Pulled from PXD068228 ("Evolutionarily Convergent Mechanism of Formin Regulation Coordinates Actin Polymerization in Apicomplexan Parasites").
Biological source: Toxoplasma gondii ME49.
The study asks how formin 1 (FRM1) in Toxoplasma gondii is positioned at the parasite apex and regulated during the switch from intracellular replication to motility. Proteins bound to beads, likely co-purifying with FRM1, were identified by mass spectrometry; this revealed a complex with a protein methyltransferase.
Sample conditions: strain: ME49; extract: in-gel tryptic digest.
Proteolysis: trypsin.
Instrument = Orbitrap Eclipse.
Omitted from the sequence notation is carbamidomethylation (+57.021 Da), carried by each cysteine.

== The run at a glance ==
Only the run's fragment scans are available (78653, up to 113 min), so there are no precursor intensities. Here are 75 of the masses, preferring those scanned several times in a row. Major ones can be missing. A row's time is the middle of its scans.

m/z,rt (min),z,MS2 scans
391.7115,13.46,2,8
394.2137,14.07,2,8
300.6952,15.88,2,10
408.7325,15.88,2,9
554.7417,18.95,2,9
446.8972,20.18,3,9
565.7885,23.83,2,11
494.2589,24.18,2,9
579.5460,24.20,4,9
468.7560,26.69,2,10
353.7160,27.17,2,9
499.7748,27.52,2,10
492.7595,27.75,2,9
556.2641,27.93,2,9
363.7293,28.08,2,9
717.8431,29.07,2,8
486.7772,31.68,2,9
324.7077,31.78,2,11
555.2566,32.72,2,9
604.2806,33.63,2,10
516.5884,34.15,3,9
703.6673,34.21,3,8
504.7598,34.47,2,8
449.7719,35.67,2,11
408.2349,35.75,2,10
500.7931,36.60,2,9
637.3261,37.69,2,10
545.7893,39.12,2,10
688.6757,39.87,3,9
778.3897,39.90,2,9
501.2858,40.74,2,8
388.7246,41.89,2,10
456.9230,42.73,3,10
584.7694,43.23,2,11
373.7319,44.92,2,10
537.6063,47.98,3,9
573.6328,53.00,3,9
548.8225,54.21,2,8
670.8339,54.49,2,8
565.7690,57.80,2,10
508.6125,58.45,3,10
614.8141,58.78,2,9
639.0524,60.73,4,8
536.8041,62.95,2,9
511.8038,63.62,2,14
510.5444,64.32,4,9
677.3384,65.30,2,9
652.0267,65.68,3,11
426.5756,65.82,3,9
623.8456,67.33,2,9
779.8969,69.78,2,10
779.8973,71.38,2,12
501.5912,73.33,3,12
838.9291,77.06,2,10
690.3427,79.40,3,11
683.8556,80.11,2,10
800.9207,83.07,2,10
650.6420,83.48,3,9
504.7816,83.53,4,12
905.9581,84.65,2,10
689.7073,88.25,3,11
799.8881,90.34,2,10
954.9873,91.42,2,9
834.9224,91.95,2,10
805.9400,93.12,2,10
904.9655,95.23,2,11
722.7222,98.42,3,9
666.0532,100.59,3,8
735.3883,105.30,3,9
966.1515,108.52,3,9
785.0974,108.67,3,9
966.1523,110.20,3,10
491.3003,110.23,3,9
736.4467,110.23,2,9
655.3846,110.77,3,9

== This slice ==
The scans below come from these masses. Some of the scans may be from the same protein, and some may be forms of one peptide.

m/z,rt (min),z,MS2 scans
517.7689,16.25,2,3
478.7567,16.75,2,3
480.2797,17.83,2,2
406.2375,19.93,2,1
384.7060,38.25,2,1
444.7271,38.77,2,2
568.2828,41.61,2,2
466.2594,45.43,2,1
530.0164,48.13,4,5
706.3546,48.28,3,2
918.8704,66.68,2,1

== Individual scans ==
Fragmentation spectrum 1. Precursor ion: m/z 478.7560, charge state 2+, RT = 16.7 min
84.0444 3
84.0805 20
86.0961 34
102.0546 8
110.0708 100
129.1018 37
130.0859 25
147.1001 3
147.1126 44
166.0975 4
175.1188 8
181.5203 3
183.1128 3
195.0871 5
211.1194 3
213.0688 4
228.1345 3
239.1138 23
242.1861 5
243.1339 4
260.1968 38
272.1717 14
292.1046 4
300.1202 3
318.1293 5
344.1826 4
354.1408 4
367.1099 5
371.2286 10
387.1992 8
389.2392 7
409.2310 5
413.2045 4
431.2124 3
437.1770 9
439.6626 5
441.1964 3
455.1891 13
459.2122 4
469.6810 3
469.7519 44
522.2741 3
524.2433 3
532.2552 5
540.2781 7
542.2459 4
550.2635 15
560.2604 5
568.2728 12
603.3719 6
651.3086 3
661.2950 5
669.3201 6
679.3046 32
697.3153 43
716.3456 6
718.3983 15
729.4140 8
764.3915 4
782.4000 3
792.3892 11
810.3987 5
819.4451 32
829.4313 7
Identified fragments: y1+ +K at 147.1126, y2+ +L at 260.1968, y3+ +E at 389.2392, y5+ +TI at 603.3719, y6+ +D at 718.3983, y7+ +T at 819.4451, b2+ +HT at 239.1138, b3+ +D at 354.1408, b4+ +T at 455.1891, b5+ +I at 568.2728, b6+ +E at 697.3153, b7+ +L at 810.3987, y1-H2O+ at 129.1018, y1-NH3+ at 130.0859, y2-H2O+ at 242.1861, y3-H2O+ at 371.2286, b4-H2O+ at 437.1770, b5-H2O+ at 550.2635, b6-H2O+ at 679.3046, b7-H2O+ at 792.3892, a2+ at 211.1194, a5+ at 540.2781, a6+ at 669.3201, a7+ at 782.4000, precursor-H2O++ at 469.7519, internal IE at 243.1339, internal TDT-H2O at 300.1202, internal TDT at 318.1293, internal TIE at 344.1826, internal TDTI at 431.2124, internal DTIE at 459.2122, imm E-H2O at 84.0444, imm K-NH3 at 84.0805, imm L/I at 86.0961, imm E at 102.0546, imm H at 110.0708
ID: HTDTIELK
Confidence: very high, 99%
Protein: Uncharacterized protein (TGME49_316250, A0A125YR48)

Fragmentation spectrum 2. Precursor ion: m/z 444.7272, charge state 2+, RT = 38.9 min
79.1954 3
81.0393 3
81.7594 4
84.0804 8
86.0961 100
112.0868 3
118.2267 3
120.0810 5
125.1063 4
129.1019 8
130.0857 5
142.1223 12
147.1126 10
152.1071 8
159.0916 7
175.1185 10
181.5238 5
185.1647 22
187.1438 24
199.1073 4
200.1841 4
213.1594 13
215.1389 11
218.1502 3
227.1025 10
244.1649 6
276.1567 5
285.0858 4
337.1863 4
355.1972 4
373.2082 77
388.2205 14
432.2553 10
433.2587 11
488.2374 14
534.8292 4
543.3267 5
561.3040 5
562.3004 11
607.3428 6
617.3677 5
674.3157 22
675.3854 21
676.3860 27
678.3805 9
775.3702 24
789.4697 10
Identified fragments: y1+ +K at 147.1126, y2+ +E at 276.1567, y3+ +P at 373.2082, y4+ +D at 488.2374, y5+ +W at 674.3157, y6+ +T at 775.3702, b2+ +LT at 215.1389, y1-H2O+ at 129.1019, y1-NH3+ at 130.0857, y3-H2O+ at 355.1972, a2+ at 187.1438, internal PE-CO at 199.1073, internal PE at 227.1025, imm K-NH3 at 84.0804, imm L/I at 86.0961, imm W at 159.0916
ID: LTWDPEK
Confidence: very high, 99%
Protein: Uncharacterized protein (TGME49_316250, A0A125YR48)

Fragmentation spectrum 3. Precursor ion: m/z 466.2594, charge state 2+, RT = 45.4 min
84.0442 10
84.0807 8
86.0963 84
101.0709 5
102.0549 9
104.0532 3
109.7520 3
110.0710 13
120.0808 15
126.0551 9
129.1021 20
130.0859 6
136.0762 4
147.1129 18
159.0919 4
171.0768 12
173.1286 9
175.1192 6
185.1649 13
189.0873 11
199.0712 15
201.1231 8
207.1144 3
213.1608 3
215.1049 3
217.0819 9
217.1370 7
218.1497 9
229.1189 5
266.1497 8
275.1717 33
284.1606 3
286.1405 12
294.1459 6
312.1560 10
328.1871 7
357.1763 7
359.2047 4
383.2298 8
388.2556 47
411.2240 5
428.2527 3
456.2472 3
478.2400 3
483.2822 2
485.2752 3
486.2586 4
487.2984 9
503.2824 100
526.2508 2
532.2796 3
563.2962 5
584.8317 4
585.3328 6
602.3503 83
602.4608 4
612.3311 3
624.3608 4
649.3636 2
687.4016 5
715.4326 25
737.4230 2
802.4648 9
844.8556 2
Identified fragments: y1+ +K at 147.1129, y2+ +A at 218.1497, y3+ +G at 275.1717, y4+ +L at 388.2556, y5+ +D at 503.2824, y6+ +V at 602.3503, y7+ +L at 715.4326, y8+ +S at 802.4648, b2+ +ES at 217.0819, y1-H2O+ at 129.1021, y1-NH3+ at 130.0859, y2-NH3+ at 201.1231, y5-H2O+ at 485.2752, y5-NH3+ at 486.2586, b2-H2O+ at 199.0712, b3-H2O+ at 312.1560, b4-H2O+ at 411.2240, b5-H2O+ at 526.2508, a1+ at 102.0549, a2+ at 189.0873, internal LV-CO at 185.1649, internal LV at 213.1608, internal VD at 215.1049, internal DL at 229.1189, internal DLG at 286.1405, internal LVD at 328.1871, internal DLGA at 357.1763, imm E-H2O at 84.0442, imm K-NH3 at 84.0807, imm L/I at 86.0963
ID: ESLVDLGAK
Confidence: very high, 99%
Protein: Uncharacterized protein (TGME49_316250, A0A125YR48)

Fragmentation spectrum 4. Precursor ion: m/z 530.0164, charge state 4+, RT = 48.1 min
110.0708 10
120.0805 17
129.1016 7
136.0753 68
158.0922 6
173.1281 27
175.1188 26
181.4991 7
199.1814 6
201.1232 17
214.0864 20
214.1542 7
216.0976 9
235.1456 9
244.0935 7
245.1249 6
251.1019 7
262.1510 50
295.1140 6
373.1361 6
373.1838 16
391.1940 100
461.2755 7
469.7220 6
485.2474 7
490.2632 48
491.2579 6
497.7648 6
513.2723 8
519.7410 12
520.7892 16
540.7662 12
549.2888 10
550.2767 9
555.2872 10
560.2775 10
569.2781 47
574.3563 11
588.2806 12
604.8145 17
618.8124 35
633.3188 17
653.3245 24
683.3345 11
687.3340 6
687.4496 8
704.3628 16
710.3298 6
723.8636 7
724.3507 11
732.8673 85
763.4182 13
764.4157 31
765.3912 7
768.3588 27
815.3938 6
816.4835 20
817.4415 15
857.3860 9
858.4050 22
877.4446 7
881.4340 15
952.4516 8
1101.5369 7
Identified fragments: y1+ +R at 175.1188, y2+ +S at 262.1510, y3+ +E at 391.1940, y4+ +V at 490.2632, y5+ +Y at 653.3245, y6+ +D at 768.3588, y7+ +L at 881.4340, y13++ at 765.3912, y15++ +SH at 877.4446, b2+ +VT at 201.1232, b5+ +YSH at 588.2806, b7+ +VQ at 815.3938, b8+ +H at 952.4516, b9++ +Q at 540.7662, b10++ +G at 569.2781, b11++ +V at 618.8124, b13++ +LD at 732.8673, y1-NH3+ at 158.0922, y2-NH3+ at 245.1249, y3-H2O+ at 373.1838, b10-H2O++ at 560.2775, b13-H2O++ at 723.8636, b13-NH3++ at 724.3507, a2+ at 173.1281, internal YS at 251.1019, imm H at 110.0708, imm Y at 136.0753
ID: VTYSHVQHQGVLDYVESR
Confidence: very high, 99%
Protein: Uncharacterized protein (TGME49_316250, A0A125YR48)

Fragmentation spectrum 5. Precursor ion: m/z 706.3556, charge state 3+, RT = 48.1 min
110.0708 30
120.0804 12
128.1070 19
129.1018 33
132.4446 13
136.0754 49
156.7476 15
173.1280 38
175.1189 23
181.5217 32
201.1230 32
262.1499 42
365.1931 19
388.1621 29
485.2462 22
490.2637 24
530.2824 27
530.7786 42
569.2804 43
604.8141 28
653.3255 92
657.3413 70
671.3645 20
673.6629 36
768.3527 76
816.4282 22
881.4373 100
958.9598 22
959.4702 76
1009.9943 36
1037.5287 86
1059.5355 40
The same neutral mass as scan 4, in a different charge state and at about the same time. The peaks in common include scan 4's b2+, b10++, y1+, y2+, y4+, y5+, y6+ and y7+.
Identified fragments: y1+ +R at 175.1189, y2+ +S at 262.1499, y4+ +VE at 490.2637, y5+ +Y at 653.3255, y6+ +D at 768.3527, y7+ +L at 881.4373, y9+ +GV at 1037.5287, y16++ at 958.9598, b2+ +VT at 201.1230, b10++ at 569.2804, a2+ at 173.1280, internal HVQ at 365.1931, internal YSH at 388.1621, imm H at 110.0708, imm Y at 136.0754
ID: VTYSHVQHQGVLDYVESR
Confidence: very high, 99%
Protein: Uncharacterized protein (TGME49_316250, A0A125YR48)

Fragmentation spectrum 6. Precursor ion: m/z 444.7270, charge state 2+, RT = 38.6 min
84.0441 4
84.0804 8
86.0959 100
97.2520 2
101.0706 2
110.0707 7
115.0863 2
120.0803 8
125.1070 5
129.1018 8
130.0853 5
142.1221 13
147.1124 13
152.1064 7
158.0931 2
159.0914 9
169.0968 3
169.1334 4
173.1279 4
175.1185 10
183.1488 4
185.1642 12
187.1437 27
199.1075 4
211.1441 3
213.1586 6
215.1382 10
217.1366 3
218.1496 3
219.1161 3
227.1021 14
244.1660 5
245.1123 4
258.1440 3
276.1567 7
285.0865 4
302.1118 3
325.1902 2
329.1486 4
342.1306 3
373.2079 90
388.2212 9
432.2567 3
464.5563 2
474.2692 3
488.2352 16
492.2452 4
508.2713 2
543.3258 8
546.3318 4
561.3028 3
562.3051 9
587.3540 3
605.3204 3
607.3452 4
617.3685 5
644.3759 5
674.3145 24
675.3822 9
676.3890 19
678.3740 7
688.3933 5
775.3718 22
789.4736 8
Same precursor as scan 2 and at about the same time. Shared peaks include that scan's b2+, y1+, y2+, y3+, y4+, y5+ and y6+.
Identified fragments: y1+ +K at 147.1124, y2+ +E at 276.1567, y3+ +P at 373.2079, y4+ +D at 488.2352, y5+ +W at 674.3145, y6+ +T at 775.3718, b2+ +LT at 215.1382, y1-H2O+ at 129.1018, y1-NH3+ at 130.0853, y2-H2O+ at 258.1440, y5-NH3++ at 329.1486, a2+ at 187.1437, internal PE-CO at 199.1075, internal PE at 227.1021, internal WD at 302.1118, internal DPE at 342.1306, imm E-H2O at 84.0441, imm K-NH3 at 84.0804, imm L/I at 86.0959, imm W at 159.0914
ID: LTWDPEK
Confidence: very high, 99%
Protein: Uncharacterized protein (TGME49_316250, A0A125YR48)

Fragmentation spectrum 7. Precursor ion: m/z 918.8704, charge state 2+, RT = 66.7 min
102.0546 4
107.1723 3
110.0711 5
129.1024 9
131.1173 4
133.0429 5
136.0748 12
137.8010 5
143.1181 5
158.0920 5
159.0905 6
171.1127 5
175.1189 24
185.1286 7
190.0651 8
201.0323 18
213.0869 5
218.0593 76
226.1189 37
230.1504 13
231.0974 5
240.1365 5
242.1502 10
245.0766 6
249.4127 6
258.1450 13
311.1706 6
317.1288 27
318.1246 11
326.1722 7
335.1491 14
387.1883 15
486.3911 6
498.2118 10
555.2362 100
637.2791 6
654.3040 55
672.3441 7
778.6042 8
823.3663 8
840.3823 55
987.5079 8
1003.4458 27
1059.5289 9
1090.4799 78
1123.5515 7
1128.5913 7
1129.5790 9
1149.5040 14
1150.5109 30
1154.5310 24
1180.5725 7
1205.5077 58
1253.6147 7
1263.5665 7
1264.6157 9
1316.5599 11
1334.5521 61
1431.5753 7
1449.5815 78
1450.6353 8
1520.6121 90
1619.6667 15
Identified fragments: y1+ +R at 175.1189, y2+ +C at 335.1491, y3+ +Y at 498.2118, y4+ +G at 555.2362, y5+ +V at 654.3040, y6+ +W at 840.3823, y7+ +Y at 1003.4458, y8+ +S at 1090.4799, y9+ +D at 1205.5077, y10+ +E at 1334.5521, y11+ +D at 1449.5815, y12+ +A at 1520.6121, y13+ +V at 1619.6667, b2+ +GC at 218.0593, b3+ +V at 317.1288, y1-NH3+ at 158.0920, y2-NH3+ at 318.1246, y5-NH3+ at 637.2791, y6-NH3+ at 823.3663, y11-H2O+ at 1431.5753, a2+ at 190.0651, internal VA-CO at 143.1181, internal VA at 171.1127, internal DE at 245.0766, imm E at 102.0546, imm C(cam) at 133.0429, imm Y at 136.0748, imm W at 159.0905
ID: GCVADEDSYWVGYCR
Confidence: very high, 99%
Protein: Uncharacterized protein (TGME49_316250, A0A125YR48)

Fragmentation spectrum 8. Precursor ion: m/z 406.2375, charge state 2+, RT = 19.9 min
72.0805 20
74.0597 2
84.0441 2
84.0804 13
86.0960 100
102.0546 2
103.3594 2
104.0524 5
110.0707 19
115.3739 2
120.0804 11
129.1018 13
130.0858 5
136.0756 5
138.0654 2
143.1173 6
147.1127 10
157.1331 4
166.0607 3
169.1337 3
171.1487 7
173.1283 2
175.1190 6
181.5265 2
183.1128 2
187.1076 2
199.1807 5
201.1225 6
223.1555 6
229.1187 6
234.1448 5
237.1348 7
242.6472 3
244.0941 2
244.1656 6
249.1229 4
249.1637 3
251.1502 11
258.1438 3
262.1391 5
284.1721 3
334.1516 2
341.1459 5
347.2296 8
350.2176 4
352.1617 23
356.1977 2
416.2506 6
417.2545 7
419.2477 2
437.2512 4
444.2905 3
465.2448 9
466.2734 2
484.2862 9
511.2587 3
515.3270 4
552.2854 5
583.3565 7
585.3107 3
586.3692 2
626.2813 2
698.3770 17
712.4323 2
Identified fragments: y1+ +K at 147.1127, y2+ +S at 234.1448, y3+ +L at 347.2296, y4+ +H at 484.2862, y4++ at 242.6472, y5+ +V at 583.3565, y6+ +D at 698.3770, b2+ +ID at 229.1187, b4+ +VH at 465.2448, y1-H2O+ at 129.1018, y1-NH3+ at 130.0858, y4-H2O+ at 466.2734, a2+ at 201.1225, a4+ at 437.2512, internal HL-CO at 223.1555, internal VH at 237.1348, internal HL at 251.1502, internal VHL at 350.2176, internal DVH at 352.1617, imm V at 72.0805, imm K-NH3 at 84.0804, imm L/I at 86.0960, imm H at 110.0707
ID: IDVHLSK
Confidence: very high, 99%
Protein: Uncharacterized protein (TGME49_316250, A0A125YR48)

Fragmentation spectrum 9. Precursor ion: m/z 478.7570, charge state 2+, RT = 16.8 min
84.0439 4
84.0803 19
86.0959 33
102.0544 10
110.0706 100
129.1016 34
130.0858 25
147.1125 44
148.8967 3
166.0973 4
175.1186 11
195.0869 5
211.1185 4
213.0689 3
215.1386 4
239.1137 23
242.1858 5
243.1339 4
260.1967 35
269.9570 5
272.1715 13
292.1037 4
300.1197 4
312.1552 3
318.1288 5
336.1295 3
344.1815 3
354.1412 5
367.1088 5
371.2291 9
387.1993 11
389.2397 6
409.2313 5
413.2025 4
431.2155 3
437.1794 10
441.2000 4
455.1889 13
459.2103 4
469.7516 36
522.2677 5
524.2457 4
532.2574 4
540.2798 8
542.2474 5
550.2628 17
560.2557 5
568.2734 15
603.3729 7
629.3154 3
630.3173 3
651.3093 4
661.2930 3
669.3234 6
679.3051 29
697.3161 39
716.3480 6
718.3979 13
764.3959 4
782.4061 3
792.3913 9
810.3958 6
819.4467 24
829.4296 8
Same precursor as scan 1 and at about the same time. Shared peaks include scan 1's b6+, b7+, y1+, y2+, y3+, y5+, y6+ and y7+.
Identified fragments: y1+ +K at 147.1125, y2+ +L at 260.1967, y3+ +E at 389.2397, y5+ +TI at 603.3729, y6+ +D at 718.3979, y7+ +T at 819.4467, b2+ +HT at 239.1137, b3+ +D at 354.1412, b4+ +T at 455.1889, b5+ +I at 568.2734, b6+ +E at 697.3161, b7+ +L at 810.3958, y1-H2O+ at 129.1016, y1-NH3+ at 130.0858, y2-H2O+ at 242.1858, y3-H2O+ at 371.2291, b3-H2O+ at 336.1295, b4-H2O+ at 437.1794, b5-H2O+ at 550.2628, b6-H2O+ at 679.3051, b7-H2O+ at 792.3913, a2+ at 211.1185, a5+ at 540.2798, a6+ at 669.3234, a7+ at 782.4061, precursor-H2O++ at 469.7516, internal TI at 215.1386, internal IE at 243.1339, internal TDT-H2O at 300.1197, internal TDT at 318.1288, internal TIE at 344.1815, internal TDTI at 431.2155, internal DTIE at 459.2103, imm E-H2O at 84.0439, imm K-NH3 at 84.0803, imm L/I at 86.0959, imm E at 102.0544, imm H at 110.0706
ID: HTDTIELK
Confidence: very high, 99%
Protein: Uncharacterized protein (TGME49_316250, A0A125YR48)

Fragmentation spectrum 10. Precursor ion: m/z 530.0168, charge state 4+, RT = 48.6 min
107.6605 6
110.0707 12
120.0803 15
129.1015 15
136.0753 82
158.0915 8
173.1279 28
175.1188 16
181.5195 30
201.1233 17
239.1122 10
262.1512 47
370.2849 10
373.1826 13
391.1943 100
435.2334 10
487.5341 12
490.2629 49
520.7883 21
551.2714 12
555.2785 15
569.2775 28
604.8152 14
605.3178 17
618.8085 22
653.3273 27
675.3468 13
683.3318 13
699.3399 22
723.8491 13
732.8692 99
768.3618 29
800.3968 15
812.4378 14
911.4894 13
The same precursor as scan 4 and at about the same time. Shared peaks include scan 4's b11++, b13++, y1+, y2+, y3+, y4+, y5+ and y6+.
Identified fragments: y1+ +R at 175.1188, y2+ +S at 262.1512, y3+ +E at 391.1943, y4+ +V at 490.2629, y5+ +Y at 653.3273, y6+ +D at 768.3618, b2+ +VT at 201.1233, b10++ at 569.2775, b11++ +V at 618.8085, b12++ +L at 675.3468, b13++ +D at 732.8692, y1-NH3+ at 158.0915, y3-H2O+ at 373.1826, a2+ at 173.1279, imm H at 110.0707, imm Y at 136.0753
ID: VTYSHVQHQGVLDYVESR
Confidence: very high, 99%
Protein: Uncharacterized protein (TGME49_316250, A0A125YR48)

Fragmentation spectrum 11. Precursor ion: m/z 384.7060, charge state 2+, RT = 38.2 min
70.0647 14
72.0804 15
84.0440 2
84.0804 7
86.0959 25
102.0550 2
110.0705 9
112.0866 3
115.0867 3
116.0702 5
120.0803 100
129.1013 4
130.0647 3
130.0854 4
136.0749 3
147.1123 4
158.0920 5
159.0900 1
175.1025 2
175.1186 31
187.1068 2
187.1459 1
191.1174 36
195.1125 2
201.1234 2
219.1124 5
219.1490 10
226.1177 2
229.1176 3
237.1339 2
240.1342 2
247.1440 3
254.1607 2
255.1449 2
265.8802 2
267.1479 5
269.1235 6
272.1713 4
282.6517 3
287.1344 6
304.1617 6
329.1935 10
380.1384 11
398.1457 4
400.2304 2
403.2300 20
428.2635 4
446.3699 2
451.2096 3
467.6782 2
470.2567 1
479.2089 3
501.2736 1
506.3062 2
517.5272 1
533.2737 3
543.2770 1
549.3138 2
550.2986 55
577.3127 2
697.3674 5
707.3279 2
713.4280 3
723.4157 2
Identified fragments: y1+ +K at 147.1123, y5+ at 403.2300, y6+ +F at 550.2986, y7+ +F at 697.3674, b2+ +AF at 219.1124, y1-H2O+ at 129.1013, y1-NH3+ at 130.0854, y2-NH3+ at 201.1234, y6-NH3+ at 533.2737, a2+ at 191.1174, imm K-NH3 at 84.0804, imm F at 120.0803
ID: AFFGGAAK
Confidence: very high, 98%
Protein: DnaJ domain-containing protein (TGME49_214330, S8EW13)

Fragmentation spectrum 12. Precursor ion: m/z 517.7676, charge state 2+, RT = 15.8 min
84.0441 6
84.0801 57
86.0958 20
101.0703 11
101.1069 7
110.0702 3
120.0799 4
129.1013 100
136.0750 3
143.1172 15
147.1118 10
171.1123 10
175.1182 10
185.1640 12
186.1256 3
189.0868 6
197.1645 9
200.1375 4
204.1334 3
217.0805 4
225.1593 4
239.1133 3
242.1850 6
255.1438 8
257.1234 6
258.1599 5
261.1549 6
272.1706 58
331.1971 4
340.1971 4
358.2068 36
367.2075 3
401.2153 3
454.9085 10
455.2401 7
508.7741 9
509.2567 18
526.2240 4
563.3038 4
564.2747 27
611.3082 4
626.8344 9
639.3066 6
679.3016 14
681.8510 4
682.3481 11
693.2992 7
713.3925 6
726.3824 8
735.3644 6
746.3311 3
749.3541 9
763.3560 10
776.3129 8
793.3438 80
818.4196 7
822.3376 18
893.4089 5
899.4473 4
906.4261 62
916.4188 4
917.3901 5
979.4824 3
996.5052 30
Identified fragments: y1+ +R at 175.1182, y2+ +P at 272.1706, y3+ +E at 401.2153, y4+ +Y at 564.2747, y5+ +D at 679.3016, y6+ +N at 793.3438, y7+ +L at 906.4261, b2+ +KL at 242.1850, b6+ at 763.3560, y2-NH3+ at 255.1438, y6-NH3+ at 776.3129, b2-NH3+ at 225.1593, b6-NH3+ at 746.3311, a1+ at 101.1069, a6+ at 735.3644, precursor-NH3++ at 509.2567, imm E-H2O at 84.0441, imm K-NH3 at 84.0801, imm L/I at 86.0958, imm Y at 136.0750
ID: KLNDYEPR
Confidence: very high, 99%
Protein: Uncharacterized protein (TGME49_316250, A0A125YR48)

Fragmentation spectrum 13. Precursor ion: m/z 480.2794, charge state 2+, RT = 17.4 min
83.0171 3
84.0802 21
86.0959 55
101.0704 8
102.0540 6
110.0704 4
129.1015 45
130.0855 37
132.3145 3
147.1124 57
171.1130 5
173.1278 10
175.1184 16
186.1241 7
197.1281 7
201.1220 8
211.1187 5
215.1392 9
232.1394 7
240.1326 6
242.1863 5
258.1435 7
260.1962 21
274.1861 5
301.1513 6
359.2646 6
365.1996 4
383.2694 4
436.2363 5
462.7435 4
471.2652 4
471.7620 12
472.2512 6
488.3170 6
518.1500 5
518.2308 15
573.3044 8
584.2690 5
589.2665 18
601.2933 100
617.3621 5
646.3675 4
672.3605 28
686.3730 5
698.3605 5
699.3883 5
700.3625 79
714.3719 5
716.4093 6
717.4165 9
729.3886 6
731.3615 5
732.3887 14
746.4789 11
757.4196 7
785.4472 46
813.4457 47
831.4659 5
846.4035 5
Identified fragments: y1+ +K at 147.1124, y2+ +L at 260.1962, y3+ +V at 359.2646, b4+ at 472.2512, b5+ +E at 601.2933, b5++ at 301.1513, b6+ +V at 700.3625, b7+ +L at 813.4457, y1-H2O+ at 129.1015, y1-NH3+ at 130.0855, y2-H2O+ at 242.1863, y7-H2O+ at 785.4472, b5-NH3+ at 584.2690, precursor-NH3++ at 471.7620, internal TV-CO at 173.1278, internal TV at 201.1220, imm K-NH3 at 84.0802, imm L/I at 86.0959, imm E at 102.0540
ID: RDTVEVLK
Confidence: high, 95%
Protein: Uncharacterized protein (TGME49_316250, A0A125YR48)

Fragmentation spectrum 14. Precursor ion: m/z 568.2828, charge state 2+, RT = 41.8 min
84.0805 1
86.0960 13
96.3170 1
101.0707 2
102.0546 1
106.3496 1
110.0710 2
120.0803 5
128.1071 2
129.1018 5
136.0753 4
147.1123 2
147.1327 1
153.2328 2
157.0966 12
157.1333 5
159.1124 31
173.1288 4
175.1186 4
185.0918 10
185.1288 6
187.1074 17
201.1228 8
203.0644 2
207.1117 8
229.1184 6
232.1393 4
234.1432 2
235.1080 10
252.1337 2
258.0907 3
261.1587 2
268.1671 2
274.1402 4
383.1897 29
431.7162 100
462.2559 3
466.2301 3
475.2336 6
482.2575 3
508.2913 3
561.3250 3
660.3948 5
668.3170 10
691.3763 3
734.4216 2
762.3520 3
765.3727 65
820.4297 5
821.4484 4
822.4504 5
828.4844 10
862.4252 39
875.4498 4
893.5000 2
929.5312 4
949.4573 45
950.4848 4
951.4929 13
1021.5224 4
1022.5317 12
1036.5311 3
Identified fragments: y1+ +R at 175.1186, y2+ +G at 232.1393, y4+ +YL at 508.2913, y5+ +C at 668.3170, y6+ +P at 765.3727, y6++ at 383.1897, y7+ +P at 862.4252, y7++ at 431.7162, y8+ +S at 949.4573, y8++ at 475.2336, b2+ +SV at 187.1074, b3+ +S at 274.1402, y8-H2O++ at 466.2301, a2+ at 159.1124, internal SP-CO at 157.0966, internal SP at 185.0918, internal PC at 258.0907, imm L/I at 86.0960, imm Y at 136.0753
ID: SVSPPCYLGR
Confidence: very high, 99%
Protein: Uncharacterized protein (TGME49_316250, A0A125YR48)

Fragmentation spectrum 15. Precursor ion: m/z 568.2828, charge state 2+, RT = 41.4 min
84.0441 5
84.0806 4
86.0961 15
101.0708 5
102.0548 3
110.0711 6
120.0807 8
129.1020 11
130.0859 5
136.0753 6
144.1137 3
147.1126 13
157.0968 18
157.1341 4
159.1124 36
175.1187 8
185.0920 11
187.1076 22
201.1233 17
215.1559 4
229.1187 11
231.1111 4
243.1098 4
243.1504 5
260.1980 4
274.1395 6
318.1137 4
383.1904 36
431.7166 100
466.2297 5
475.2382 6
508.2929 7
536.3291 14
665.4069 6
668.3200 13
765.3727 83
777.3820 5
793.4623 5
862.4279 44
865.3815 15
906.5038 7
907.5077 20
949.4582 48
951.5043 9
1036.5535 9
Same precursor as scan 14 and at about the same time. The peaks in common include that scan's y4+, y5+, y6+, y6++, y7+, y7++, y8+ and y8++.
Identified fragments: y1+ +R at 175.1187, y4+ +YLG at 508.2929, y5+ +C at 668.3200, y6+ +P at 765.3727, y6++ at 383.1904, y7+ +P at 862.4279, y7++ at 431.7166, y8+ +S at 949.4582, y8++ at 475.2382, b2+ +SV at 187.1076, b3+ +S at 274.1395, y8-H2O++ at 466.2297, a2+ at 159.1124, internal SP-CO at 157.0968, internal SP at 185.0920, imm L/I at 86.0961, imm Y at 136.0753
ID: SVSPPCYLGR
Confidence: very high, 99%
Protein: Uncharacterized protein (TGME49_316250, A0A125YR48)

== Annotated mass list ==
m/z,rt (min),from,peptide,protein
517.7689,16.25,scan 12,KLNDYEPR,Uncharacterized protein (A0A125YR48)
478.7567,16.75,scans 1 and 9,HTDTIELK,Uncharacterized protein (A0A125YR48)
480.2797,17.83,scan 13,RDTVEVLK,Uncharacterized protein (A0A125YR48)
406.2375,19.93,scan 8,IDVHLSK,Uncharacterized protein (A0A125YR48)
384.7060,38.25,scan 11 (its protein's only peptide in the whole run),AFFGGAAK,DnaJ domain-containing protein (S8EW13) (rests on one peptide)
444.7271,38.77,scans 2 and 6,LTWDPEK,Uncharacterized protein (A0A125YR48)
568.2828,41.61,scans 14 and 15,SVSPPCYLGR,Uncharacterized protein (A0A125YR48)
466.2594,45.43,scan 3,ESLVDLGAK,Uncharacterized protein (A0A125YR48)
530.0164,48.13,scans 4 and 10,VTYSHVQHQGVLDYVESR,Uncharacterized protein (A0A125YR48)
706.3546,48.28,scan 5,VTYSHVQHQGVLDYVESR,Uncharacterized protein (A0A125YR48)
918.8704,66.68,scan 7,GCVADEDSYWVGYCR,Uncharacterized protein (A0A125YR48)

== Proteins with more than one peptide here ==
- Scans 1, 2, 3, 4, 5, 6, 7, 8, 9, 10, 12, 13, 14 and 15: 9 peptides of Uncharacterized protein (TGME49_316250, A0A125YR48). These scans cover residues 86-94, 141-166, 180-211, 257-263 and 339-354 of its 394 residues.